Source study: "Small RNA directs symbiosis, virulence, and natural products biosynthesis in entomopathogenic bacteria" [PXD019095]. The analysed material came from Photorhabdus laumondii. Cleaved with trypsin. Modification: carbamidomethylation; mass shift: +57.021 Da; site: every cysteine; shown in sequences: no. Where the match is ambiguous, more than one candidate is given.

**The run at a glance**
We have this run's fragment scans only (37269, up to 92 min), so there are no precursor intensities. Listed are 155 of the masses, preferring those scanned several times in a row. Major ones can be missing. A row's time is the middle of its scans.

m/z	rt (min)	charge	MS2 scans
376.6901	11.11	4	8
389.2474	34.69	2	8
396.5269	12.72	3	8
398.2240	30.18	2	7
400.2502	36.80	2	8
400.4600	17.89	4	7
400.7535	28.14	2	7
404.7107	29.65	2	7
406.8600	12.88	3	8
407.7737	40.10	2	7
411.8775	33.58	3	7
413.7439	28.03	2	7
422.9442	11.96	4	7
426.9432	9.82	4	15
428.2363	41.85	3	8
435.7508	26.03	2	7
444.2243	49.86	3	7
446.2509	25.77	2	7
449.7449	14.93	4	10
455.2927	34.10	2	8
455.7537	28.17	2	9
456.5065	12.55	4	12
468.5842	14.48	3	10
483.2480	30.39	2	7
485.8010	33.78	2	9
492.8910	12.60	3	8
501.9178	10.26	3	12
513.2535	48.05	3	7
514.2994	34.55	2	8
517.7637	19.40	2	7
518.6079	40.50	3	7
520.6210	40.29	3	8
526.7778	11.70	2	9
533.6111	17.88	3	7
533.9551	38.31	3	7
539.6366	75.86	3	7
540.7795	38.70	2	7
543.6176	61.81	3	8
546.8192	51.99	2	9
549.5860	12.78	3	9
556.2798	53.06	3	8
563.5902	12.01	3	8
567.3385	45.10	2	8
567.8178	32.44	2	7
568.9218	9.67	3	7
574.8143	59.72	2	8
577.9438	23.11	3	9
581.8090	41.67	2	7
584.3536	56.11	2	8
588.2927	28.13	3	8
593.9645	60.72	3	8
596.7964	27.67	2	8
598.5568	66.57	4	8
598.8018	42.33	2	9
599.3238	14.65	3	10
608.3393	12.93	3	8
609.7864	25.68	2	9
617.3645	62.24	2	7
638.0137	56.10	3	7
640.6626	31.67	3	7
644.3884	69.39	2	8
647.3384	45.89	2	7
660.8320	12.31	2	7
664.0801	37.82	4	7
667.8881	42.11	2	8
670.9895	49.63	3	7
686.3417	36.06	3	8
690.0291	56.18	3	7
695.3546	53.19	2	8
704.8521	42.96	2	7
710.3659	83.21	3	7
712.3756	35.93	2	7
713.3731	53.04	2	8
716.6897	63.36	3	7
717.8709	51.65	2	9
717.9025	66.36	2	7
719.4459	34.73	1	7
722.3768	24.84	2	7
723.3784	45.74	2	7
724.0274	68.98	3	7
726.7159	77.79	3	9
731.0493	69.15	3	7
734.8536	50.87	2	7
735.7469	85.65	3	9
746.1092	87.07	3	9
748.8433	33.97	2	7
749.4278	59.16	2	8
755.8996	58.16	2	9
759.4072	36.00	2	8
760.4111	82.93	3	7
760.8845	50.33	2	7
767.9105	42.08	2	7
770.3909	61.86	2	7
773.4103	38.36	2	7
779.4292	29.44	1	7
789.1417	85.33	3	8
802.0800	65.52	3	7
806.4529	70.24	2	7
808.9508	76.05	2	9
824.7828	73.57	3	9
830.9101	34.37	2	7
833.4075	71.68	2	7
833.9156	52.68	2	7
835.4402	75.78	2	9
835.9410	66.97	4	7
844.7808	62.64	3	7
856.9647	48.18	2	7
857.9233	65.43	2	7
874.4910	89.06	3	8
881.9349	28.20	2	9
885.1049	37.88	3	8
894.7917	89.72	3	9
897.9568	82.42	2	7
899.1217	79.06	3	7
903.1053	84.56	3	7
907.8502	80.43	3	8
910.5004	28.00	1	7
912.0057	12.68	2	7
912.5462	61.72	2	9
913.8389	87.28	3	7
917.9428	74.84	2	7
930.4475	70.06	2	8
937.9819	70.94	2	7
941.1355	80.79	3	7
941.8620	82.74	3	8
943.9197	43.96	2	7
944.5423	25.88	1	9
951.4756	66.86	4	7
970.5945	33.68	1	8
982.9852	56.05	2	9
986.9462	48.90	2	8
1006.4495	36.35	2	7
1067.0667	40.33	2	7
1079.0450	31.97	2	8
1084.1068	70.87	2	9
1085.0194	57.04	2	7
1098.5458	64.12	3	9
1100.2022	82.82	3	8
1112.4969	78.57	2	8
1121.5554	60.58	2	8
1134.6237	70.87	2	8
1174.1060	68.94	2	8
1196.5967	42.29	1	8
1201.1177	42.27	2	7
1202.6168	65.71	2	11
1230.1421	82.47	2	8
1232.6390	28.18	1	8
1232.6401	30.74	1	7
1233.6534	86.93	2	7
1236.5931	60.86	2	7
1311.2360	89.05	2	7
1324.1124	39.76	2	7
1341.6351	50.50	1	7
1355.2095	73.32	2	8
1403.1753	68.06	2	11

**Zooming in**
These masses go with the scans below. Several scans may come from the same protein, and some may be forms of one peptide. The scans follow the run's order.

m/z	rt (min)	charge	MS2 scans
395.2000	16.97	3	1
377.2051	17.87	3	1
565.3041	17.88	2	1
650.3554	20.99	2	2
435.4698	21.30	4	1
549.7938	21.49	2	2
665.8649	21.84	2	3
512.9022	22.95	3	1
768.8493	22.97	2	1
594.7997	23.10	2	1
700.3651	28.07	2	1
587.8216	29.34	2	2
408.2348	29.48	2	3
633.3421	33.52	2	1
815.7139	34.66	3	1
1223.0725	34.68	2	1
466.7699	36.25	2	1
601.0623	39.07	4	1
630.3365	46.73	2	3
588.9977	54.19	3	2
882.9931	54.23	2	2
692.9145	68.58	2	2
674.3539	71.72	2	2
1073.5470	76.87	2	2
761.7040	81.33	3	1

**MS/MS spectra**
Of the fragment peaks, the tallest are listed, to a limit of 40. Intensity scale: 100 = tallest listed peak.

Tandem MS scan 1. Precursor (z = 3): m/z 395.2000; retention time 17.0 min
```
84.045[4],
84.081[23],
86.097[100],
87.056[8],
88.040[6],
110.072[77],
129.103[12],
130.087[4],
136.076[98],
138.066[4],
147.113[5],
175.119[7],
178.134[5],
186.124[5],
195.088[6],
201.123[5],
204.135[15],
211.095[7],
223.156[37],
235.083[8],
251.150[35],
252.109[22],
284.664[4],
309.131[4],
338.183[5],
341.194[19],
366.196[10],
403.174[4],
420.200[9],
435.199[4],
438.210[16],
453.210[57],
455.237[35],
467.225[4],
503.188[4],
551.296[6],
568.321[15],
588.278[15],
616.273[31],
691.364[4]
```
Peptide call: HISDYLNHGK
Conf.: 99%
Source protein: IS630 family transposase (GPY51_07090, A0A6L9JIG5)
Ions assigned: [(84.081, "imm(K-NH3)"), (86.097, "imm(L/I)"), (87.056, "imm(N)"), (88.040, "imm(D)"), (110.072, "imm(H)"), (129.103, "y_1-H2O"), (130.087, "y_1-NH3"), (136.076, "imm(Y)"), (147.113, "y_1"), (186.124, "y_2-H2O"), (195.088, "int HG"), (201.123, "int IS"), (204.135, "y_2"), (223.156, "a_2"), (251.150, "b_2"), (252.109, "int NH"), (284.664, "y_5 2+"), (309.131, "int NHG"), (338.183, "b_3"), (341.194, "y_3"), (366.196, "y_6 2+"), (435.199, "b_4-H2O"), (438.210, "y_4-NH3"), (453.210, "b_4"), (455.237, "y_4"), (467.225, "y_8 2+"), (551.296, "y_5-NH3"), (568.321, "y_5"), (588.278, "a_5"), (616.273, "b_5")]

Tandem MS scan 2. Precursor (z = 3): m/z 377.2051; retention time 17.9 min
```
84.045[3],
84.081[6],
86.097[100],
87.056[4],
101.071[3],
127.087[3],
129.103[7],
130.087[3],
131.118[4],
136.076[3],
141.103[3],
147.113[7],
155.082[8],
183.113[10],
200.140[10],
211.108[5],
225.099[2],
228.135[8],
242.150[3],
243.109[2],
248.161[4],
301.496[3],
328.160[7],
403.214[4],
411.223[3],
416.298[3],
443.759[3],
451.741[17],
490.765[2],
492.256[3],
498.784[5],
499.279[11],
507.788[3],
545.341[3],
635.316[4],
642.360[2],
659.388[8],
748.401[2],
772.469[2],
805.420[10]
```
Peptide call: INPGLSHYTK
Conf.: 99%
Source protein: ATP-dependent dethiobiotin synthetase BioD (bioD, A0A6L9JMN2)
Ions assigned: [(84.081, "imm(K-NH3)"), (86.097, "imm(L/I)"), (87.056, "imm(N)"), (127.087, "int PG-CO"), (129.103, "y_1-H2O"), (130.087, "y_1-NH3"), (136.076, "imm(Y)"), (147.113, "y_1"), (155.082, "int PG"), (200.140, "a_2"), (211.108, "b_2-NH3"), (225.099, "int SH"), (228.135, "b_2"), (248.161, "y_2"), (301.496, "y_8 3+"), (403.214, "y_7 2+"), (411.223, "y_3"), (451.741, "y_8 2+"), (492.256, "b_9 2+"), (635.316, "y_5"), (748.401, "y_6"), (805.420, "y_7")]
Likely co-fragmented peptide: IQNINELRK [z=3] - b_2 242.150, y_3 416.298, y_4 545.341, y_5 659.388, y_6 772.469

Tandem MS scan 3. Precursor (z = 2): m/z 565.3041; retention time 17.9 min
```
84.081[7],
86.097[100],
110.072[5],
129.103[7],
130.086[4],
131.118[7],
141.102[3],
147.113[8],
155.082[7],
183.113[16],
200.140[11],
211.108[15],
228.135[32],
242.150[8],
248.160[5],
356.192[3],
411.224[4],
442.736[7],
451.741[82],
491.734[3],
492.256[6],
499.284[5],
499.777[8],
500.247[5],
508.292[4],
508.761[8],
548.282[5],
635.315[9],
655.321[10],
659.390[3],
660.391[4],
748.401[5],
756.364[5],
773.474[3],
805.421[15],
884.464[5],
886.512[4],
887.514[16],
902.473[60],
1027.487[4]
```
The same neutral mass as scan 2, at another charge and at about the same time. The peaks in common include scan 2's b_9 2+, y_1, y_2, y_3, y_5, y_6, y_7 and y_8 2+.
Peptide call: INPGLSHYTK
Conf.: 99%
Source protein: ATP-dependent dethiobiotin synthetase BioD (bioD, A0A6L9JMN2)
Ions assigned: [(84.081, "imm(K-NH3)"), (86.097, "imm(L/I)"), (110.072, "imm(H)"), (129.103, "y_1-H2O"), (130.086, "y_1-NH3"), (147.113, "y_1"), (155.082, "int PG"), (200.140, "a_2"), (211.108, "b_2-NH3"), (228.135, "b_2"), (248.160, "y_2"), (411.224, "y_3"), (442.736, "y_8-H2O 2+"), (451.741, "y_8 2+"), (492.256, "b_9 2+"), (500.247, "y_9-NH3 2+"), (508.761, "y_9 2+"), (548.282, "y_4"), (635.315, "y_5"), (655.321, "int PGLSHY"), (748.401, "y_6"), (805.421, "y_7"), (884.464, "y_8-H2O"), (902.473, "y_8")]

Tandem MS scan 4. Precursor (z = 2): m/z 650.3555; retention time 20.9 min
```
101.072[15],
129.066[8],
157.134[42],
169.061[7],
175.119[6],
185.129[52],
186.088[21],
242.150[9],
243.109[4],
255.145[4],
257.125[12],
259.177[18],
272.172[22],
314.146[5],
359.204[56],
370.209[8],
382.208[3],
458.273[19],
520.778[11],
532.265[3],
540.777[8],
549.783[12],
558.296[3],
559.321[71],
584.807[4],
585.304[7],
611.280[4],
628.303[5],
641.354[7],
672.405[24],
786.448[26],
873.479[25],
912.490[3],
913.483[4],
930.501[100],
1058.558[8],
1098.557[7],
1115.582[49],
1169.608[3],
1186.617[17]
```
Peptide call: IAGQGSNITVSPR
Conf.: 99%
Source protein: Glycine zipper 2TM domain-containing protein (GPY51_02120, A0A6L9JIV0)
Ions assigned: [(101.072, "imm(Q)"), (129.066, "int AG"), (157.134, "a_2"), (175.119, "y_1"), (185.129, "b_2"), (186.088, "int GQ"), (242.150, "b_3"), (243.109, "int GQG"), (255.145, "y_2-NH3"), (257.125, "int AGQ"), (272.172, "y_2"), (314.146, "int AGQG"), (359.204, "y_3"), (370.209, "b_4"), (458.273, "y_4"), (520.778, "y_10-H2O 2+"), (549.783, "y_11-NH3 2+"), (558.296, "y_11 2+"), (559.321, "y_5"), (584.807, "y_12-H2O 2+"), (585.304, "y_12-NH3 2+"), (611.280, "b_7-NH3"), (628.303, "b_7"), (641.354, "parent-H2O 2+"), (672.405, "y_6"), (786.448, "y_7"), (873.479, "y_8"), (912.490, "y_9-H2O"), (913.483, "y_9-NH3"), (930.501, "y_9"), (1058.558, "y_10"), (1098.557, "y_11-NH3"), (1115.582, "y_11"), (1186.617, "y_12")]

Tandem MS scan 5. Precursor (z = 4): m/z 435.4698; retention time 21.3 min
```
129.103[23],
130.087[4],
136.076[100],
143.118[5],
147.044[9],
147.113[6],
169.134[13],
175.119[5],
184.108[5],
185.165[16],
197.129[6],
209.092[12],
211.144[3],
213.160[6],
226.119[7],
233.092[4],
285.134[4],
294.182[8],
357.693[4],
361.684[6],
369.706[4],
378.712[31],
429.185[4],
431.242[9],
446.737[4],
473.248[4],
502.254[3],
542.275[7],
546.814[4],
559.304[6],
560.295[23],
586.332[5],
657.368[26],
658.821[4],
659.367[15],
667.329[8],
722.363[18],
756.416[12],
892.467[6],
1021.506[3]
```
Peptide call: no reliable match

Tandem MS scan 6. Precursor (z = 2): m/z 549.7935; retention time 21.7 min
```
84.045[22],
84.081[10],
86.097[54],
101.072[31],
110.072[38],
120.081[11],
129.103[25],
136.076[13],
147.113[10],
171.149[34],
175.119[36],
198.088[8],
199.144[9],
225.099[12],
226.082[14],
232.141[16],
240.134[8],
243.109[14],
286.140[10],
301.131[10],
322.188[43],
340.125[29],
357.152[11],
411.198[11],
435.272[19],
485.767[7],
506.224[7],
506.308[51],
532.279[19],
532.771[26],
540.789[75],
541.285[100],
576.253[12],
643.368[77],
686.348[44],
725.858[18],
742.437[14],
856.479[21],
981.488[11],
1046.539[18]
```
Peptide call: QNNVHALFR
Conf.: 99%
Source protein: 5-carboxymethyl-2-hydroxymuconate Delta-isomerase (GPY51_03470, A0A6L9JGJ0)
Ions assigned: [(84.045, "imm(Q-NH3)"), (86.097, "imm(L/I)"), (101.072, "a_1"), (110.072, "imm(H)"), (120.081, "imm(F)"), (175.119, "y_1"), (225.099, "b_2-H2O"), (226.082, "b_2-NH3"), (243.109, "b_2"), (322.188, "y_2"), (340.125, "b_3-NH3"), (357.152, "b_3"), (435.272, "y_3"), (485.767, "y_8 2+"), (506.308, "y_4"), (540.789, "parent-H2O 2+"), (541.285, "parent-NH3 2+"), (576.253, "b_5-NH3"), (643.368, "y_5"), (742.437, "y_6"), (856.479, "y_7")]

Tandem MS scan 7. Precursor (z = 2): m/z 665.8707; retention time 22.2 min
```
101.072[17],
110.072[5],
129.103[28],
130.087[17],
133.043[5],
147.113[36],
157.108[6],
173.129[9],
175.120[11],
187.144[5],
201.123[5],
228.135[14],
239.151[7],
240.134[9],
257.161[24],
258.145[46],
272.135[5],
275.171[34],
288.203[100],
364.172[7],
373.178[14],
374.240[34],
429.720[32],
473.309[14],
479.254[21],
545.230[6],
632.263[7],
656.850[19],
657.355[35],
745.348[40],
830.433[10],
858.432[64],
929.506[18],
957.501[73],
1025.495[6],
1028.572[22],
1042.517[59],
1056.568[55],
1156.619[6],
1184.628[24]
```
Peptide call: RDSGESIIVVQK
Conf.: 99%
Source protein: Glycine zipper 2TM domain-containing protein (GPY51_02120, A0A6L9JIV0)
Ions assigned: [(101.072, "imm(Q)"), (129.103, "y_1-H2O"), (130.087, "y_1-NH3"), (147.113, "y_1"), (173.129, "int SI-CO"), (201.123, "int SI"), (228.135, "int VQ"), (257.161, "y_2-H2O"), (258.145, "y_2-NH3"), (272.135, "b_2"), (275.171, "y_2"), (364.172, "b_7-H2O 2+"), (373.178, "b_7 2+"), (374.240, "y_3"), (429.720, "b_8 2+"), (473.309, "y_4"), (479.254, "b_9 2+"), (545.230, "b_5"), (632.263, "b_6"), (657.355, "parent-NH3 2+"), (745.348, "b_7"), (830.433, "a_8"), (858.432, "b_8"), (929.506, "a_9"), (957.501, "b_9"), (1028.572, "a_10"), (1056.568, "b_10"), (1156.619, "y_11-H2O"), (1184.628, "b_11")]

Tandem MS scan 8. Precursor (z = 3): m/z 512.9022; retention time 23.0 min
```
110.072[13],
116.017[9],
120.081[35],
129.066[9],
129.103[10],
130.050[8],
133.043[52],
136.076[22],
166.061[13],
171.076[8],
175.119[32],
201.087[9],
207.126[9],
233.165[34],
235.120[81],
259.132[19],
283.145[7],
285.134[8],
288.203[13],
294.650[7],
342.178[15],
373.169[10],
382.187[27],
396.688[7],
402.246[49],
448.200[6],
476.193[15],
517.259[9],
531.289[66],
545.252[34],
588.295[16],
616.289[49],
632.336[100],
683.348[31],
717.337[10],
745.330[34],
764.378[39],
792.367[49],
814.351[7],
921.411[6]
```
Peptide call: PHFYAECTENIR
Conf.: 99%
Source protein: 5-carboxymethyl-2-hydroxymuconate Delta-isomerase (GPY51_03470, A0A6L9JGJ0)
Ions assigned: [(110.072, "imm(H)"), (120.081, "imm(F)"), (133.043, "imm(C(cam))"), (136.076, "imm(Y)"), (175.119, "y_1"), (201.087, "int AE"), (207.126, "a_2"), (235.120, "b_2"), (285.134, "int HF"), (288.203, "y_2"), (373.169, "b_6 2+"), (382.187, "b_3"), (396.688, "y_6 2+"), (402.246, "y_3"), (448.200, "int HFY"), (517.259, "a_4"), (531.289, "y_4"), (545.252, "b_4"), (588.295, "a_5"), (616.289, "b_5"), (632.336, "y_5"), (717.337, "a_6"), (745.330, "b_6"), (792.367, "y_6"), (921.411, "y_7")]

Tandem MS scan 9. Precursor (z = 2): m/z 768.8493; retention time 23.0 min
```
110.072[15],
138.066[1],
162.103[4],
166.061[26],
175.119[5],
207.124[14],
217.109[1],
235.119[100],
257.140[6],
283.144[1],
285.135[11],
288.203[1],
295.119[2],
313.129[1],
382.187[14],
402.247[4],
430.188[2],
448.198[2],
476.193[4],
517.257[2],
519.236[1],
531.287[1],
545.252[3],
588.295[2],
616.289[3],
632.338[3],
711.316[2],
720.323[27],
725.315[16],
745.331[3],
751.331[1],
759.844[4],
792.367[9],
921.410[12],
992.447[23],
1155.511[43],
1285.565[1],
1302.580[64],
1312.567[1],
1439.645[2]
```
The same neutral mass as scan 8, at another charge and at about the same time. Recurring here: that scan's b_6, y_1, y_2, y_3, y_4, y_5, y_6 and y_7.
Peptide call: PHFYAECTENIR
Conf.: 99%
Source protein: 5-carboxymethyl-2-hydroxymuconate Delta-isomerase (GPY51_03470, A0A6L9JGJ0)
Ions assigned: [(110.072, "imm(H)"), (175.119, "y_1"), (207.124, "a_2"), (217.109, "b_2-H2O"), (235.119, "b_2"), (257.140, "int HF-CO"), (285.135, "int HF"), (288.203, "y_2"), (382.187, "b_3"), (402.247, "y_3"), (448.198, "int HFY"), (517.257, "a_4"), (519.236, "int HFYA"), (531.287, "y_4"), (545.252, "b_4"), (588.295, "a_5"), (616.289, "b_5"), (632.338, "y_5"), (711.316, "y_11-H2O 2+"), (720.323, "y_11 2+"), (745.331, "b_6"), (759.844, "parent-H2O 2+"), (792.367, "y_6"), (921.410, "y_7"), (992.447, "y_8"), (1155.511, "y_9"), (1302.580, "y_10"), (1439.645, "y_11")]

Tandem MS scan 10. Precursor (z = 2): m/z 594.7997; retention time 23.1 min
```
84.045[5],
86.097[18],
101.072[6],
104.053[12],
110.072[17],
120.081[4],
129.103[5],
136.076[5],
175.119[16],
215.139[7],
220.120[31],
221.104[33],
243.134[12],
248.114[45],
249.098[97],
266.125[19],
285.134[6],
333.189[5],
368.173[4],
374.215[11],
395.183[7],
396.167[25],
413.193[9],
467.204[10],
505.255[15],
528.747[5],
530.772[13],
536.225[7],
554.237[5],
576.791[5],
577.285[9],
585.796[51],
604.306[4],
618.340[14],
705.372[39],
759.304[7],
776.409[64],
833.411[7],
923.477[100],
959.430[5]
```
Peptide call: QHFASLMAQR
Conf.: 99%
Source protein: 5-carboxymethyl-2-hydroxymuconate Delta-isomerase (GPY51_03470, A0A6L9JGJ0)
Ions assigned: [(84.045, "imm(Q-NH3)"), (86.097, "imm(L/I)"), (101.072, "a_1"), (104.053, "imm(M)"), (110.072, "imm(H)"), (120.081, "imm(F)"), (175.119, "y_1"), (248.114, "b_2-H2O"), (249.098, "b_2-NH3"), (266.125, "b_2"), (285.134, "int HF"), (374.215, "y_3"), (395.183, "b_3-H2O"), (396.167, "b_3-NH3"), (413.193, "b_3"), (467.204, "b_4-NH3"), (505.255, "y_4"), (530.772, "y_9 2+"), (554.237, "b_5-NH3"), (585.796, "parent-H2O 2+"), (618.340, "y_5"), (705.372, "y_6"), (776.409, "y_7"), (923.477, "y_8")]

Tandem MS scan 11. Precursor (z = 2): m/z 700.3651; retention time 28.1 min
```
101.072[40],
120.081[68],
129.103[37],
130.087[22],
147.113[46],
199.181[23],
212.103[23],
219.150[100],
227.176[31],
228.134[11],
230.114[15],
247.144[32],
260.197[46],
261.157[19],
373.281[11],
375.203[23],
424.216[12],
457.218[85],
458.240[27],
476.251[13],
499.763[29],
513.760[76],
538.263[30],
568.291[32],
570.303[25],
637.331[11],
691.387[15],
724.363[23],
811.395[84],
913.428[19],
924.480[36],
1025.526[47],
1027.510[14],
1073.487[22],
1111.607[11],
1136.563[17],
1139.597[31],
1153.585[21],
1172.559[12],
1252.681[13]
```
Peptide call: FVQTISSVNYNK
Conf.: 99%
Source protein: Peptide chain release factor 1 (GPY51_12035, A0A6L9JNV9)
Ions assigned: [(101.072, "imm(Q)"), (120.081, "imm(F)"), (129.103, "y_1-H2O"), (130.087, "y_1-NH3"), (147.113, "y_1"), (212.103, "int QT-H2O"), (219.150, "a_2"), (228.134, "int VQ"), (230.114, "int QT"), (247.144, "b_2"), (261.157, "y_2"), (375.203, "b_3"), (424.216, "y_3"), (458.240, "b_4-H2O"), (476.251, "b_4"), (538.263, "y_4"), (568.291, "y_10-H2O 2+"), (637.331, "y_5"), (724.363, "y_6"), (811.395, "y_7"), (924.480, "y_8"), (1025.526, "y_9"), (1136.563, "y_10-NH3"), (1153.585, "y_10")]
Likely co-fragmented peptide: HRYEVNNLLLK [z=2] - y_2 260.197, y_3 373.281, b_7 913.428, b_9 1139.597, b_10 1252.681

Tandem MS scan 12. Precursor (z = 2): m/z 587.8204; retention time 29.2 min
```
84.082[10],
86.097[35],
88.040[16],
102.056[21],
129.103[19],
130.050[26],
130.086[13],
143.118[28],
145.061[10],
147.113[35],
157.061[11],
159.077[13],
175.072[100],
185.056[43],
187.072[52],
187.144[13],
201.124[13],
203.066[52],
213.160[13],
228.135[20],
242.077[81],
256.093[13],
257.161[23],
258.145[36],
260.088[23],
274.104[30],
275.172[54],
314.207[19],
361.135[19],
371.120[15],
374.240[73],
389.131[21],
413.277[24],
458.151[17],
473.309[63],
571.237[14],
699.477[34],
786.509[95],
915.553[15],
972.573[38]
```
Compared with scan 7, this peptide measures about 156.10 Da lighter. The peaks in common include scan 7's y_1, y_2, y_3 and y_4. Moved by the same mass: that scan's b_5 to 389.131 (b_4 here).
Peptide call: DSGESIIVVQK
Conf.: 99%
Source protein: Glycine zipper 2TM domain-containing protein (GPY51_02120, A0A6L9JIV0)
Ions assigned: [(84.082, "imm(K-NH3)"), (86.097, "imm(L/I)"), (88.040, "a_1"), (102.056, "imm(E)"), (129.103, "y_1-H2O"), (130.086, "y_1-NH3"), (145.061, "int SG"), (147.113, "y_1"), (159.077, "int GE-CO"), (175.072, "a_2"), (185.056, "b_2-H2O"), (187.072, "int GE"), (201.124, "int SI"), (203.066, "b_2"), (213.160, "int IV"), (228.135, "int VQ"), (242.077, "b_3-H2O"), (256.093, "int SGE-H2O"), (257.161, "y_2-H2O"), (258.145, "y_2-NH3"), (260.088, "b_3"), (274.104, "int SGE"), (275.172, "y_2"), (314.207, "int SII"), (361.135, "a_4"), (371.120, "b_4-H2O"), (374.240, "y_3"), (389.131, "b_4"), (413.277, "int SIIV"), (458.151, "b_5-H2O"), (473.309, "y_4"), (571.237, "b_6-H2O"), (699.477, "y_6"), (786.509, "y_7"), (915.553, "y_8"), (972.573, "y_9")]

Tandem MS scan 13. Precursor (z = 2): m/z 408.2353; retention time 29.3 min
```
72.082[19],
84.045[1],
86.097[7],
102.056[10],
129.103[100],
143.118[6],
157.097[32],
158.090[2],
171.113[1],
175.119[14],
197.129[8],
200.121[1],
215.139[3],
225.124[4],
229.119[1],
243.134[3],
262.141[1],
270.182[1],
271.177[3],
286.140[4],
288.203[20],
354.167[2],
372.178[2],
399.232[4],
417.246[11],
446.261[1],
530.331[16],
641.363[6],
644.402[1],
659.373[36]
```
Peptide call: GVELEIR
Conf.: 99%
Source protein: Glycine zipper 2TM domain-containing protein (GPY51_02120, A0A6L9JIV0)
Ions assigned: [(72.082, "imm(V)"), (84.045, "imm(E-H2O)"), (86.097, "imm(L/I)"), (102.056, "imm(E)"), (129.103, "a_2"), (157.097, "b_2"), (158.090, "y_1-NH3"), (175.119, "y_1"), (215.139, "int EL-CO"), (225.124, "int EL-H2O"), (229.119, "int VE"), (243.134, "int EL"), (271.177, "y_2-NH3"), (286.140, "b_3"), (288.203, "y_2"), (354.167, "int ELE-H2O"), (372.178, "int ELE"), (399.232, "y_3-H2O"), (417.246, "y_3"), (530.331, "y_4"), (659.373, "y_5")]

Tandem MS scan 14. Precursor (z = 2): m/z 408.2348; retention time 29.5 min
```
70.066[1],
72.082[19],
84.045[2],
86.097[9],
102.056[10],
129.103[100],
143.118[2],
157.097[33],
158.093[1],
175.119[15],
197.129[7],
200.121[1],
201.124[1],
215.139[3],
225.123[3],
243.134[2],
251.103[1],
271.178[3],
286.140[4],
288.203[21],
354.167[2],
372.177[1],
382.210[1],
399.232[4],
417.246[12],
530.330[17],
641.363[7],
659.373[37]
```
The same precursor as scan 13 and at about the same time. The peaks in common include scan 13's b_2, b_3, y_1, y_2, y_3, y_4 and y_5.
Peptide call: GVELEIR
Conf.: 99%
Source protein: Glycine zipper 2TM domain-containing protein (GPY51_02120, A0A6L9JIV0)
Ions assigned: [(72.082, "imm(V)"), (84.045, "imm(E-H2O)"), (86.097, "imm(L/I)"), (102.056, "imm(E)"), (129.103, "a_2"), (157.097, "b_2"), (158.093, "y_1-NH3"), (175.119, "y_1"), (215.139, "int EL-CO"), (225.123, "int EL-H2O"), (243.134, "int EL"), (271.178, "y_2-NH3"), (286.140, "b_3"), (288.203, "y_2"), (354.167, "int ELE-H2O"), (372.177, "int ELE"), (399.232, "y_3-H2O"), (417.246, "y_3"), (530.330, "y_4"), (659.373, "y_5")]

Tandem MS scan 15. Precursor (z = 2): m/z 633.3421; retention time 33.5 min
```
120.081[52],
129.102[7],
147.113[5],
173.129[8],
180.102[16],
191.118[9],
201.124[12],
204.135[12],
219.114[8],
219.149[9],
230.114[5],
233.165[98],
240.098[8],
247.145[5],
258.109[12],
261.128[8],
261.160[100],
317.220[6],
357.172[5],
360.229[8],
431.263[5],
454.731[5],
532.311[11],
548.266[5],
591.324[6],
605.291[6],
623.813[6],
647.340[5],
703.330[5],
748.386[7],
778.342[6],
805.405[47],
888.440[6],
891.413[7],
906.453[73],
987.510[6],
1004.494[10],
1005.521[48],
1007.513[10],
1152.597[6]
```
Peptide call: LFVTGTDTNIGK
Conf.: 99%
Source protein: ATP-dependent dethiobiotin synthetase BioD (bioD, A0A6L9JMN2)
Ions assigned: [(120.081, "imm(F)"), (129.102, "y_1-H2O"), (147.113, "y_1"), (173.129, "int VT-CO"), (201.124, "int VT"), (204.135, "y_2"), (219.149, "int FV-CO"), (233.165, "a_2"), (247.145, "int FV"), (261.160, "b_2"), (317.220, "y_3"), (360.229, "b_3"), (431.263, "y_4"), (532.311, "y_5"), (647.340, "y_6"), (748.386, "y_7"), (805.405, "y_8"), (888.440, "y_9-H2O"), (906.453, "y_9"), (987.510, "y_10-H2O"), (1005.521, "y_10"), (1152.597, "y_11")]

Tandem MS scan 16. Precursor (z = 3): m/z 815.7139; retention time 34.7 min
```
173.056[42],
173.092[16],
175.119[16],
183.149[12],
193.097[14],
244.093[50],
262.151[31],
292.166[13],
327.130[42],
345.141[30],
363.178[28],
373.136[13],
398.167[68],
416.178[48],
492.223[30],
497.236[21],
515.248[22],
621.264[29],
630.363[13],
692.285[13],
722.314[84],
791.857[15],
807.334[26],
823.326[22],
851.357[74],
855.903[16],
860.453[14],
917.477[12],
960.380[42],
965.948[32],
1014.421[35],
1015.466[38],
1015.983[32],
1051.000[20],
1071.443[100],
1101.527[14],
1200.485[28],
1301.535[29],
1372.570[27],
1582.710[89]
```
Peptide call: DGATAVGYKPIATEGYETEEGMR
Conf.: 99%
Source protein: ATP-dependent dethiobiotin synthetase BioD (bioD, A0A6L9JMN2)
Ions assigned: [(173.056, "b_2"), (173.092, "int AT"), (175.119, "y_1"), (244.093, "b_3"), (292.166, "int YK"), (327.130, "b_4-H2O"), (345.141, "b_4"), (363.178, "y_3"), (398.167, "b_5-H2O"), (416.178, "b_5"), (492.223, "y_4"), (497.236, "b_6-H2O"), (515.248, "b_6"), (621.264, "y_5"), (722.314, "y_6"), (791.857, "y_14 2+"), (851.357, "y_7"), (855.903, "y_15 2+"), (965.948, "y_17 2+"), (1014.421, "y_8"), (1051.000, "y_19 2+"), (1071.443, "y_9"), (1101.527, "y_20 2+"), (1200.485, "y_10"), (1301.535, "y_11"), (1372.570, "y_12"), (1582.710, "y_14")]
Likely co-fragmented peptide: EDQWLHMAEDDSR [z=2] - y_2 262.151, b_3 373.136, y_6 692.285, y_7 823.326, y_8 960.380

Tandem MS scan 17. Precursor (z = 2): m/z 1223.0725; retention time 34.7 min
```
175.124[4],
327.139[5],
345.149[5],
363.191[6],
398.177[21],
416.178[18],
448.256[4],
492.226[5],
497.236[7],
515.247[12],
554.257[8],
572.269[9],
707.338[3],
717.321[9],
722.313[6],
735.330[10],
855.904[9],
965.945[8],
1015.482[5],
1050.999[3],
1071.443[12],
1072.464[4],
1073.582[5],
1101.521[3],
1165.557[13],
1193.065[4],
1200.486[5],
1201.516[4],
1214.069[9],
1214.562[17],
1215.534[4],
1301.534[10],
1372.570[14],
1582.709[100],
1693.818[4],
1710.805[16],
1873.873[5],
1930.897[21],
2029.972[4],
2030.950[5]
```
Same neutral mass as scan 16, at another charge and at about the same time. The peaks in common include scan 16's y_10, y_11, y_12, y_14, y_15 2+, y_17 2+, y_19 2+ and y_20 2+.
Peptide call: DGATAVGYKPIATEGYETEEGMR
Conf.: 99%
Source protein: ATP-dependent dethiobiotin synthetase BioD (bioD, A0A6L9JMN2)
Ions assigned: [(416.178, "b_5"), (448.256, "int VGYK"), (492.226, "y_4"), (497.236, "b_6-H2O"), (515.247, "b_6"), (554.257, "b_7-H2O"), (572.269, "b_7"), (707.338, "a_8"), (717.321, "b_8-H2O"), (722.313, "y_6"), (735.330, "b_8"), (855.904, "y_15 2+"), (965.945, "y_17 2+"), (1015.482, "y_18 2+"), (1050.999, "y_19 2+"), (1071.443, "y_9"), (1101.521, "y_20 2+"), (1165.557, "y_22 2+"), (1200.486, "y_10"), (1214.069, "parent-H2O 2+"), (1214.562, "parent-NH3 2+"), (1301.534, "y_11"), (1372.570, "y_12"), (1582.709, "y_14"), (1710.805, "y_15"), (1873.873, "y_16"), (1930.897, "y_17"), (2029.972, "y_18"), (2030.950, "y_18 M+1")]

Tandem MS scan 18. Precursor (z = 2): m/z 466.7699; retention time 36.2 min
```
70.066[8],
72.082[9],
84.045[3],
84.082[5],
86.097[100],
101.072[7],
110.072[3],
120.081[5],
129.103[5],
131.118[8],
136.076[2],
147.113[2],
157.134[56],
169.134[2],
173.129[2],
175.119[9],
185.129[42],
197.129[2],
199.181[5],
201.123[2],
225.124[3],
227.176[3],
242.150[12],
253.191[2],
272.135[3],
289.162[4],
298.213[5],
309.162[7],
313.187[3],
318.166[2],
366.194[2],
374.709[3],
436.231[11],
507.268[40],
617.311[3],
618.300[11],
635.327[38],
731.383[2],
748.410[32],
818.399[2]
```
Peptide call: ALLQAFNR
Conf.: 99%
Source protein: ATP-dependent dethiobiotin synthetase BioD (bioD, A0A6L9JMN2)
Ions assigned: [(84.045, "imm(Q-NH3)"), (86.097, "imm(L/I)"), (101.072, "imm(Q)"), (120.081, "imm(F)"), (157.134, "a_2"), (175.119, "y_1"), (185.129, "b_2"), (199.181, "int LL-CO"), (227.176, "int LL"), (242.150, "int LQ"), (272.135, "y_2-NH3"), (289.162, "y_2"), (298.213, "b_3"), (313.187, "int LQA"), (318.166, "y_5 2+"), (366.194, "y_6-NH3 2+"), (374.709, "y_6 2+"), (436.231, "y_3"), (507.268, "y_4"), (618.300, "y_5-NH3"), (635.327, "y_5"), (731.383, "y_6-NH3"), (748.410, "y_6")]

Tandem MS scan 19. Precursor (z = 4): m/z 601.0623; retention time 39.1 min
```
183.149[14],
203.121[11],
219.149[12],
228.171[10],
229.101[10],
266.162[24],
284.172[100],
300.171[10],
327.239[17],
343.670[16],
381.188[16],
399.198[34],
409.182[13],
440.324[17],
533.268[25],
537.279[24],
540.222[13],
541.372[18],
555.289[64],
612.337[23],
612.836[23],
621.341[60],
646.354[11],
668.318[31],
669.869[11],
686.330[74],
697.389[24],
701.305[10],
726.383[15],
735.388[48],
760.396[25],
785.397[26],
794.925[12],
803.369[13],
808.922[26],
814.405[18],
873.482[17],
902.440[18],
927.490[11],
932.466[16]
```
Peptide call: none found

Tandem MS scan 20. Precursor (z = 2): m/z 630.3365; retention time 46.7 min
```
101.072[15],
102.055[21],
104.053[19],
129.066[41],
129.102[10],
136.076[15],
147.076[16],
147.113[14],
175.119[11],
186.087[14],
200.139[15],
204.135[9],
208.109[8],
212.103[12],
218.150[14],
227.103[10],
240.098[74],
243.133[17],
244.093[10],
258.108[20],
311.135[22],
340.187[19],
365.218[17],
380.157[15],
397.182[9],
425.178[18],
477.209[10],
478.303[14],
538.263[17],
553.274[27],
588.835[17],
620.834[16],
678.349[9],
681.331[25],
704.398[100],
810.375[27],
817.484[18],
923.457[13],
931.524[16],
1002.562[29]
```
Peptide call: EQANLPELFAK
Conf.: 99%
Source protein: 5-carboxymethyl-2-hydroxymuconate Delta-isomerase (GPY51_03470, A0A6L9JGJ0)
Ions assigned: [(101.072, "imm(Q)"), (102.055, "a_1"), (129.102, "y_1-H2O"), (147.113, "y_1"), (186.087, "int AN"), (200.139, "y_2-H2O"), (218.150, "y_2"), (227.103, "int PE"), (240.098, "b_2-H2O"), (243.133, "int EL"), (258.108, "b_2"), (311.135, "b_3-H2O"), (340.187, "int LPE"), (365.218, "y_3"), (425.178, "b_4-H2O"), (478.303, "y_4"), (538.263, "b_5-H2O"), (704.398, "y_6"), (817.484, "y_7"), (931.524, "y_8"), (1002.562, "y_9")]

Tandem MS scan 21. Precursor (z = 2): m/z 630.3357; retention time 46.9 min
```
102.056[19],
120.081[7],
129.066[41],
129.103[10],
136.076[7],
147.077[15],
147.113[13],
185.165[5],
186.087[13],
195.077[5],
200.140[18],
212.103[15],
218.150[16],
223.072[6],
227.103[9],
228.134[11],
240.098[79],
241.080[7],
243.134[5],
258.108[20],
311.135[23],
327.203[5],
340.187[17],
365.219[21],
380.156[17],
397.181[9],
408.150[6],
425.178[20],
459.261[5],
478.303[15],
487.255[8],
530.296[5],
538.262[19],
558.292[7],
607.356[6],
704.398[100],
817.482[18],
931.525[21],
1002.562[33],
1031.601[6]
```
Same precursor as scan 20 and at about the same time. Recurring here: that scan's y_1, y_2, y_3, y_4, y_6, y_7, y_8 and y_9.
Peptide call: EQANLPELFAK
Conf.: 99%
Source protein: 5-carboxymethyl-2-hydroxymuconate Delta-isomerase (GPY51_03470, A0A6L9JGJ0)
Ions assigned: [(102.056, "a_1"), (120.081, "imm(F)"), (129.103, "y_1-H2O"), (147.113, "y_1"), (186.087, "int AN"), (200.140, "y_2-H2O"), (218.150, "y_2"), (227.103, "int PE"), (228.134, "int NL"), (240.098, "b_2-H2O"), (241.080, "b_2-NH3"), (243.134, "int EL"), (258.108, "b_2"), (311.135, "b_3-H2O"), (340.187, "int LPE"), (365.219, "y_3"), (425.178, "b_4-H2O"), (478.303, "y_4"), (487.255, "int PELF"), (538.262, "b_5-H2O"), (558.292, "int PELFA"), (704.398, "y_6"), (817.482, "y_7"), (931.525, "y_8"), (1002.562, "y_9")]

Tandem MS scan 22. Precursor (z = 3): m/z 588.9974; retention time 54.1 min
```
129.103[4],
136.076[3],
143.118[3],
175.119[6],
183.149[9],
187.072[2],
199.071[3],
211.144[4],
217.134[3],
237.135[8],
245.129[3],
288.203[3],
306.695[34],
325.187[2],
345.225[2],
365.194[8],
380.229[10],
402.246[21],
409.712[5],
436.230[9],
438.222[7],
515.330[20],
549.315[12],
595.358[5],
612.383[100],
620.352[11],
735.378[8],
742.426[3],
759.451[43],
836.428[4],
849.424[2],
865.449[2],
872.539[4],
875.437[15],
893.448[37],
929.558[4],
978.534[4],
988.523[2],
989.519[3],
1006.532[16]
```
Peptide call: VHQALADTGIFPLGGIR
Conf.: 99%
Source protein: 5-carboxymethyl-2-hydroxymuconate Delta-isomerase (GPY51_03470, A0A6L9JGJ0)
Ions assigned: [(175.119, "y_1"), (183.149, "int PL-CO"), (187.072, "int AD"), (211.144, "int PL"), (217.134, "int FP-CO"), (237.135, "b_2"), (245.129, "int FP"), (288.203, "y_2"), (306.695, "y_6 2+"), (325.187, "int PLGG"), (345.225, "y_3"), (365.194, "b_3"), (380.229, "y_7 2+"), (402.246, "y_4"), (409.712, "b_8-H2O 2+"), (436.230, "b_4"), (438.222, "b_9-H2O 2+"), (515.330, "y_5"), (549.315, "b_5"), (595.358, "y_6-NH3"), (612.383, "y_6"), (620.352, "b_6"), (735.378, "b_7"), (742.426, "y_7-NH3"), (759.451, "y_7"), (836.428, "b_8"), (865.449, "a_9"), (872.539, "y_8"), (875.437, "b_9-H2O"), (893.448, "b_9"), (929.558, "y_9"), (978.534, "a_10"), (988.523, "b_10-H2O"), (1006.532, "b_10")]

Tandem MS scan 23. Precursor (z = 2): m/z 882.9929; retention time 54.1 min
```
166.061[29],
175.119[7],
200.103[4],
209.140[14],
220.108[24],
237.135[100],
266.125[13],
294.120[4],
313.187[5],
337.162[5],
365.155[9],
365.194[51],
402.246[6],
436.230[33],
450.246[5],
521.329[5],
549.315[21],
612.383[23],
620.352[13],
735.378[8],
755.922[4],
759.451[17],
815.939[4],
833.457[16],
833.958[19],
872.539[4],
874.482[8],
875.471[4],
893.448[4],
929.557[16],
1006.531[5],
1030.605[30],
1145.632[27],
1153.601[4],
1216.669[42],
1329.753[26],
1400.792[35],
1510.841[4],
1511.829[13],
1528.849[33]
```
The same neutral mass as scan 22, at another charge and at about the same time. Recurring here: scan 22's b_9, b_10, y_1, y_4, y_6, y_7, y_8 and y_9.
Peptide call: VHQALADTGIFPLGGIR
Conf.: 99%
Source protein: 5-carboxymethyl-2-hydroxymuconate Delta-isomerase (GPY51_03470, A0A6L9JGJ0)
Ions assigned: [(175.119, "y_1"), (200.103, "int QA"), (209.140, "a_2"), (237.135, "b_2"), (266.125, "int HQ"), (313.187, "int QAL"), (337.162, "int HQA"), (365.194, "b_3"), (402.246, "y_4"), (436.230, "b_4"), (450.246, "int HQAL"), (549.315, "b_5"), (612.383, "y_6"), (620.352, "b_6"), (735.378, "b_7"), (755.922, "y_15-H2O 2+"), (759.451, "y_7"), (833.457, "y_16 2+"), (833.958, "y_16 2+ M+1"), (872.539, "y_8"), (874.482, "parent-NH3 2+"), (893.448, "b_9"), (929.557, "y_9"), (1006.531, "b_10"), (1030.605, "y_10"), (1145.632, "y_11"), (1153.601, "b_11"), (1216.669, "y_12"), (1329.753, "y_13"), (1400.792, "y_14"), (1510.841, "y_15-H2O"), (1511.829, "y_15-NH3"), (1528.849, "y_15")]

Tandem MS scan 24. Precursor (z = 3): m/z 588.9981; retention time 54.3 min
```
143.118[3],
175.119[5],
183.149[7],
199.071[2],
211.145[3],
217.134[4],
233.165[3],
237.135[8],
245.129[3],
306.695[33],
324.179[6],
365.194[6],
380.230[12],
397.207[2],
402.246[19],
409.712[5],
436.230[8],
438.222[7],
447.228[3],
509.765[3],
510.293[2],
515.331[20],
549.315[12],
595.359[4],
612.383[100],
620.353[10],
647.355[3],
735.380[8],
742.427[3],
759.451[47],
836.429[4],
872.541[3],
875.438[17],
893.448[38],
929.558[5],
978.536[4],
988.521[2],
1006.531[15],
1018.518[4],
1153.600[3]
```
Same neutral mass as scan 23, in a different charge state and at about the same time. The peaks in common include that scan's b_10, b_11, y_1, y_4, y_6, y_7, y_8 and y_9.
Peptide call: VHQALADTGIFPLGGIR
Conf.: 99%
Source protein: 5-carboxymethyl-2-hydroxymuconate Delta-isomerase (GPY51_03470, A0A6L9JGJ0)
Ions assigned: [(175.119, "y_1"), (183.149, "int PL-CO"), (211.145, "int PL"), (217.134, "int FP-CO"), (237.135, "b_2"), (245.129, "int FP"), (306.695, "y_6 2+"), (365.194, "b_3"), (380.230, "y_7 2+"), (402.246, "y_4"), (409.712, "b_8-H2O 2+"), (436.230, "b_4"), (438.222, "b_9-H2O 2+"), (447.228, "b_9 2+"), (510.293, "y_15 3+"), (515.331, "y_5"), (549.315, "b_5"), (595.359, "y_6-NH3"), (612.383, "y_6"), (620.353, "b_6"), (735.380, "b_7"), (742.427, "y_7-NH3"), (759.451, "y_7"), (836.429, "b_8"), (872.541, "y_8"), (875.438, "b_9-H2O"), (893.448, "b_9"), (929.558, "y_9"), (978.536, "a_10"), (988.521, "b_10-H2O"), (1006.531, "b_10"), (1153.600, "b_11")]

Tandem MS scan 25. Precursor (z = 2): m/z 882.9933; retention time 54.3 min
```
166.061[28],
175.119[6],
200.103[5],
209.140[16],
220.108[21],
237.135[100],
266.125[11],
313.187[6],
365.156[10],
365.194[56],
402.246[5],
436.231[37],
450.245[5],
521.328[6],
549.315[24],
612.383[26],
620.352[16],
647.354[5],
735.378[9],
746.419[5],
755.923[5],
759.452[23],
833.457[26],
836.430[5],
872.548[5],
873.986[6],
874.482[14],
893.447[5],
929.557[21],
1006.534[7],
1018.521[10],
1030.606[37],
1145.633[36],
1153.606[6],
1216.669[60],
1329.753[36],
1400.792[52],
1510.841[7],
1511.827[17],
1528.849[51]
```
Same neutral mass as scan 24, in a different charge state and at about the same time. Shared peaks include scan 24's b_9, b_10, b_11, y_1, y_4, y_6, y_7 and y_9.
Peptide call: VHQALADTGIFPLGGIR
Conf.: 99%
Source protein: 5-carboxymethyl-2-hydroxymuconate Delta-isomerase (GPY51_03470, A0A6L9JGJ0)
Ions assigned: [(175.119, "y_1"), (200.103, "int QA"), (209.140, "a_2"), (237.135, "b_2"), (266.125, "int HQ"), (313.187, "int QAL"), (365.194, "b_3"), (402.246, "y_4"), (436.231, "b_4"), (450.245, "int HQAL"), (549.315, "b_5"), (612.383, "y_6"), (620.352, "b_6"), (735.378, "b_7"), (755.923, "y_15-H2O 2+"), (759.452, "y_7"), (833.457, "y_16 2+"), (836.430, "b_8"), (873.986, "parent-H2O 2+"), (874.482, "parent-NH3 2+"), (893.447, "b_9"), (929.557, "y_9"), (1006.534, "b_10"), (1030.606, "y_10"), (1145.633, "y_11"), (1153.606, "b_11"), (1216.669, "y_12"), (1329.753, "y_13"), (1400.792, "y_14"), (1510.841, "y_15-H2O"), (1511.827, "y_15-NH3"), (1528.849, "y_15")]

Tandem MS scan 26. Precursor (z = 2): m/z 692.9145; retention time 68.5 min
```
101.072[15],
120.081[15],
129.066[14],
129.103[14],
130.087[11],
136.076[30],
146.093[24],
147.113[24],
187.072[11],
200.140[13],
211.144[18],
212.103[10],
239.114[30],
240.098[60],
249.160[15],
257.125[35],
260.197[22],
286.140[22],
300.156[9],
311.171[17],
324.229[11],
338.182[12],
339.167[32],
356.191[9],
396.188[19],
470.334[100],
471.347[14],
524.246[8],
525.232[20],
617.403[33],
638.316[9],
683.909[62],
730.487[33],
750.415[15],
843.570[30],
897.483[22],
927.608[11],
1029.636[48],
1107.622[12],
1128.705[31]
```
Peptide call: QQVGEILFPLIK
Conf.: 99%
Source protein: 5-carboxymethyl-2-hydroxymuconate Delta-isomerase (GPY51_03470, A0A6L9JGJ0)
Ions assigned: [(101.072, "a_1"), (120.081, "imm(F)"), (129.103, "y_1-H2O"), (130.087, "y_1-NH3"), (147.113, "y_1"), (187.072, "int GE"), (211.144, "int PL"), (239.114, "b_2-H2O"), (240.098, "b_2-NH3"), (257.125, "b_2"), (260.197, "y_2"), (286.140, "int VGE"), (300.156, "int GEI"), (324.229, "int PLI"), (338.182, "b_3-H2O"), (339.167, "b_3-NH3"), (356.191, "b_3"), (396.188, "b_4-NH3"), (470.334, "y_4"), (524.246, "b_5-H2O"), (525.232, "b_5-NH3"), (617.403, "y_5"), (638.316, "b_6-NH3"), (683.909, "parent-H2O 2+"), (730.487, "y_6"), (750.415, "b_7-H2O"), (843.570, "y_7"), (897.483, "b_8-H2O"), (1029.636, "y_9"), (1107.622, "b_10-H2O"), (1128.705, "y_10")]

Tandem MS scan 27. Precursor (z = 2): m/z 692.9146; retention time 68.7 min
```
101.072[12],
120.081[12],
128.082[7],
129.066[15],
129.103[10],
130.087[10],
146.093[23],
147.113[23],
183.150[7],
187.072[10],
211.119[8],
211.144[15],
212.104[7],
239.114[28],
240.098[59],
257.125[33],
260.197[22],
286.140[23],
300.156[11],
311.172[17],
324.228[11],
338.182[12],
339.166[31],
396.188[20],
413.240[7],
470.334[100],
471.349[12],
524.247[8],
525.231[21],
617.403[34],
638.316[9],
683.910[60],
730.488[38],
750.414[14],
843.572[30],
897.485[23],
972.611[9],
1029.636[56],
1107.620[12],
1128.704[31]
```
The same precursor as scan 26 and at about the same time. Recurring here: that scan's y_1, y_2, y_4, y_5, y_6, y_7, y_9 and y_10.
Peptide call: QQVGEILFPLIK
Conf.: 99%
Source protein: 5-carboxymethyl-2-hydroxymuconate Delta-isomerase (GPY51_03470, A0A6L9JGJ0)
Ions assigned: [(101.072, "a_1"), (120.081, "imm(F)"), (129.103, "y_1-H2O"), (130.087, "y_1-NH3"), (147.113, "y_1"), (183.150, "int PL-CO"), (187.072, "int GE"), (211.144, "int PL"), (239.114, "b_2-H2O"), (240.098, "b_2-NH3"), (257.125, "b_2"), (260.197, "y_2"), (286.140, "int VGE"), (300.156, "int GEI"), (324.228, "int PLI"), (338.182, "b_3-H2O"), (339.166, "b_3-NH3"), (396.188, "b_4-NH3"), (413.240, "int GEIL"), (470.334, "y_4"), (524.247, "b_5-H2O"), (525.231, "b_5-NH3"), (617.403, "y_5"), (638.316, "b_6-NH3"), (683.910, "parent-H2O 2+"), (730.488, "y_6"), (750.414, "b_7-H2O"), (843.572, "y_7"), (897.485, "b_8-H2O"), (972.611, "y_8"), (1029.636, "y_9"), (1107.620, "b_10-H2O"), (1128.704, "y_10")]

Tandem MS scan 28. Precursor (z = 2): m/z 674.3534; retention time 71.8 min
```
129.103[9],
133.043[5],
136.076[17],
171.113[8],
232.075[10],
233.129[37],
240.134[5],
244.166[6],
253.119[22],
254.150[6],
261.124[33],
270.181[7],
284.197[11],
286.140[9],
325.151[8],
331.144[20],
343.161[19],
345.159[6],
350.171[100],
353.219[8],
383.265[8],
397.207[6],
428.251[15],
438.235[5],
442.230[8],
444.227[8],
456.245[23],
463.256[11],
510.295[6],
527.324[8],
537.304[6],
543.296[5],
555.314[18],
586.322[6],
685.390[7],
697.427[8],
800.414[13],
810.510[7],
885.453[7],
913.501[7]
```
Peptide call: GDLGLVVACLPYA
Conf.: 99%
Source protein: Large ribosomal subunit protein bL35 (rpmI, Q7N3P8)
Ions assigned: [(133.043, "imm(C(cam))"), (136.076, "imm(Y)"), (171.113, "int LG"), (232.075, "int AC"), (233.129, "int PY-CO"), (253.119, "y_2"), (261.124, "int PY"), (270.181, "int GLV"), (284.197, "int LGL"), (286.140, "b_3"), (325.151, "b_4-H2O"), (331.144, "int VAC"), (343.161, "b_4"), (345.159, "int ACL"), (350.171, "y_3"), (383.265, "int LGLV"), (428.251, "a_5"), (438.235, "b_5-H2O"), (444.227, "int VACL"), (456.245, "b_5"), (463.256, "y_4"), (527.324, "a_6"), (537.304, "b_6-H2O"), (555.314, "b_6"), (885.453, "b_9")]

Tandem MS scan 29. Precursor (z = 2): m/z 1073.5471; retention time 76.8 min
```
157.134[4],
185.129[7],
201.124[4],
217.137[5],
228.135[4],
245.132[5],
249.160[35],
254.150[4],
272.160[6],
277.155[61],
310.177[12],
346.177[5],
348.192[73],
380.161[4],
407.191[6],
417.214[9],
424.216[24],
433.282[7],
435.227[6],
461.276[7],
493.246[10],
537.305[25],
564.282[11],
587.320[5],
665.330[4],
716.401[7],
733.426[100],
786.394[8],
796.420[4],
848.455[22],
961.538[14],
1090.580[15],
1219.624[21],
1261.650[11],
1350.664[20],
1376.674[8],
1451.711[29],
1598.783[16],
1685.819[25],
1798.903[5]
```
Peptide call: YLALSFTMEELDPVLNYK
Conf.: 99%
Source protein: 5-carboxymethyl-2-hydroxymuconate Delta-isomerase (GPY51_03470, A0A6L9JGJ0)
Ions assigned: [(157.134, "int LA-CO"), (185.129, "int LA"), (201.124, "int LS"), (228.135, "int LN"), (249.160, "a_2"), (254.150, "int ALS-H2O"), (272.160, "int ALS"), (277.155, "b_2"), (310.177, "y_2"), (348.192, "b_3"), (380.161, "int FTM"), (407.191, "y_3-NH3"), (424.216, "y_3"), (433.282, "a_4"), (461.276, "b_4"), (537.305, "y_4"), (587.320, "int PVLNY"), (716.401, "y_6-NH3"), (733.426, "y_6"), (796.420, "b_7"), (848.455, "y_7"), (961.538, "y_8"), (1090.580, "y_9"), (1219.624, "y_10"), (1350.664, "y_11"), (1451.711, "y_12"), (1598.783, "y_13"), (1685.819, "y_14"), (1798.903, "y_15")]

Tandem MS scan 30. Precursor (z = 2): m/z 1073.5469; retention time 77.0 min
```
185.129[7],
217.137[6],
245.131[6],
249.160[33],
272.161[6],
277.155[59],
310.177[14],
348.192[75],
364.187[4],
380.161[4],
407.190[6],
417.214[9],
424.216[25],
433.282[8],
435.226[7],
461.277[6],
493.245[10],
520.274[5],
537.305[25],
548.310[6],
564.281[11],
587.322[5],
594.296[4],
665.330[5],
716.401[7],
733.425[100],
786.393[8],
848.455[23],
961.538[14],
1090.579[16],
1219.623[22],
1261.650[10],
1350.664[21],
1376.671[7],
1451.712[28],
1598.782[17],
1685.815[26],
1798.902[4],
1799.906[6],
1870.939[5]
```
The same precursor as scan 29 and at about the same time. The peaks in common include that scan's y_8, y_9, y_10, y_11, y_12, y_13, y_14 and y_15.
Peptide call: YLALSFTMEELDPVLNYK
Conf.: 99%
Source protein: 5-carboxymethyl-2-hydroxymuconate Delta-isomerase (GPY51_03470, A0A6L9JGJ0)
Ions assigned: [(185.129, "int LA"), (249.160, "a_2"), (272.161, "int ALS"), (277.155, "b_2"), (310.177, "y_2"), (348.192, "b_3"), (380.161, "int FTM"), (407.190, "y_3-NH3"), (424.216, "y_3"), (433.282, "a_4"), (461.277, "b_4"), (520.274, "y_4-NH3"), (537.305, "y_4"), (548.310, "b_5"), (587.322, "int PVLNY"), (716.401, "y_6-NH3"), (733.425, "y_6"), (848.455, "y_7"), (961.538, "y_8"), (1090.579, "y_9"), (1219.623, "y_10"), (1350.664, "y_11"), (1451.712, "y_12"), (1598.782, "y_13"), (1685.815, "y_14"), (1798.902, "y_15"), (1799.906, "y_15 M+1")]

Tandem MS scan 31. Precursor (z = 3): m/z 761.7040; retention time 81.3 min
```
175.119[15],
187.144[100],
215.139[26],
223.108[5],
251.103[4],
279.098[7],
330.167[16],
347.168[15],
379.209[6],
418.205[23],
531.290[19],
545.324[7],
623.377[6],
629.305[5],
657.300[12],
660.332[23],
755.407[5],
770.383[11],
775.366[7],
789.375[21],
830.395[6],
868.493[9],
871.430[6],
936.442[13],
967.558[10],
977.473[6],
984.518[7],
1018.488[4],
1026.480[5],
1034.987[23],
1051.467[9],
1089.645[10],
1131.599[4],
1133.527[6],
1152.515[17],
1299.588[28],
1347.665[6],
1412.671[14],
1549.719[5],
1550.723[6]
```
Peptide call: unknown

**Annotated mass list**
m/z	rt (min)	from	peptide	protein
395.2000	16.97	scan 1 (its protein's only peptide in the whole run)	HISDYLNHGK	IS630 family transposase (A0A6L9JIG5) (rests on one peptide)
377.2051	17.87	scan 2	INPGLSHYTK	bioD
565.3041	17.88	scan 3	INPGLSHYTK	bioD
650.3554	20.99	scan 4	IAGQGSNITVSPR	Glycine zipper 2TM domain-containing protein (A0A6L9JIV0)
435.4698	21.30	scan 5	no label	-
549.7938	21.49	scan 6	QNNVHALFR	5-carboxymethyl-2-hydroxymuconate Delta-isomerase (A0A6L9JGJ0)
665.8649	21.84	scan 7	RDSGESIIVVQK	Glycine zipper 2TM domain-containing protein (A0A6L9JIV0)
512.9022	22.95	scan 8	PHFYAECTENIR	5-carboxymethyl-2-hydroxymuconate Delta-isomerase (A0A6L9JGJ0)
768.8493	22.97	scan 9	PHFYAECTENIR	5-carboxymethyl-2-hydroxymuconate Delta-isomerase (A0A6L9JGJ0)
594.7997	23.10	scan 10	QHFASLMAQR	5-carboxymethyl-2-hydroxymuconate Delta-isomerase (A0A6L9JGJ0)
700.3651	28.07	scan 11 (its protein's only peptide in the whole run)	FVQTISSVNYNK	Peptide chain release factor 1 (A0A6L9JNV9) (rests on one peptide)
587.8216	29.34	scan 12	DSGESIIVVQK	Glycine zipper 2TM domain-containing protein (A0A6L9JIV0)
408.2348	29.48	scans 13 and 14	GVELEIR	Glycine zipper 2TM domain-containing protein (A0A6L9JIV0)
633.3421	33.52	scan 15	LFVTGTDTNIGK	bioD
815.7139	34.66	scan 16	DGATAVGYKPIATEGYETEEGMR	bioD
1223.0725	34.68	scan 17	DGATAVGYKPIATEGYETEEGMR	bioD
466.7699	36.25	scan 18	ALLQAFNR	bioD
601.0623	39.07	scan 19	no label	-
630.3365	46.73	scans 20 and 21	EQANLPELFAK	5-carboxymethyl-2-hydroxymuconate Delta-isomerase (A0A6L9JGJ0)
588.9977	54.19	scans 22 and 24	VHQALADTGIFPLGGIR	5-carboxymethyl-2-hydroxymuconate Delta-isomerase (A0A6L9JGJ0)
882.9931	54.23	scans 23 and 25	VHQALADTGIFPLGGIR	5-carboxymethyl-2-hydroxymuconate Delta-isomerase (A0A6L9JGJ0)
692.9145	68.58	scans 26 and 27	QQVGEILFPLIK	5-carboxymethyl-2-hydroxymuconate Delta-isomerase (A0A6L9JGJ0)
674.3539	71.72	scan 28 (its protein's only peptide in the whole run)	GDLGLVVACLPYA	rpmI (rests on one peptide)
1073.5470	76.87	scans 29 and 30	YLALSFTMEELDPVLNYK	5-carboxymethyl-2-hydroxymuconate Delta-isomerase (A0A6L9JGJ0)
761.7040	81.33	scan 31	no label	-

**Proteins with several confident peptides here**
- Scans 2, 3, 15, 16, 17 and 18: 4 peptides of ATP-dependent dethiobiotin synthetase BioD (bioD, A0A6L9JMN2). These scans cover residues 5-16, 22-52 and 171-180 of its 235 residues.
- Scans 4, 7, 12, 13 and 14: 4 peptides of Glycine zipper 2TM domain-containing protein (GPY51_02120, A0A6L9JIV0). These scans cover residues 111-129 and 143-155 of its 156 residues.
- Scans 6, 8, 9, 10, 20, 21, 22, 23, 24, 25, 26, 27, 29 and 30: 7 peptides of 5-carboxymethyl-2-hydroxymuconate Delta-isomerase (GPY51_03470, A0A6L9JGJ0). These scans cover residues 2-41 and 78-126 of its 128 residues.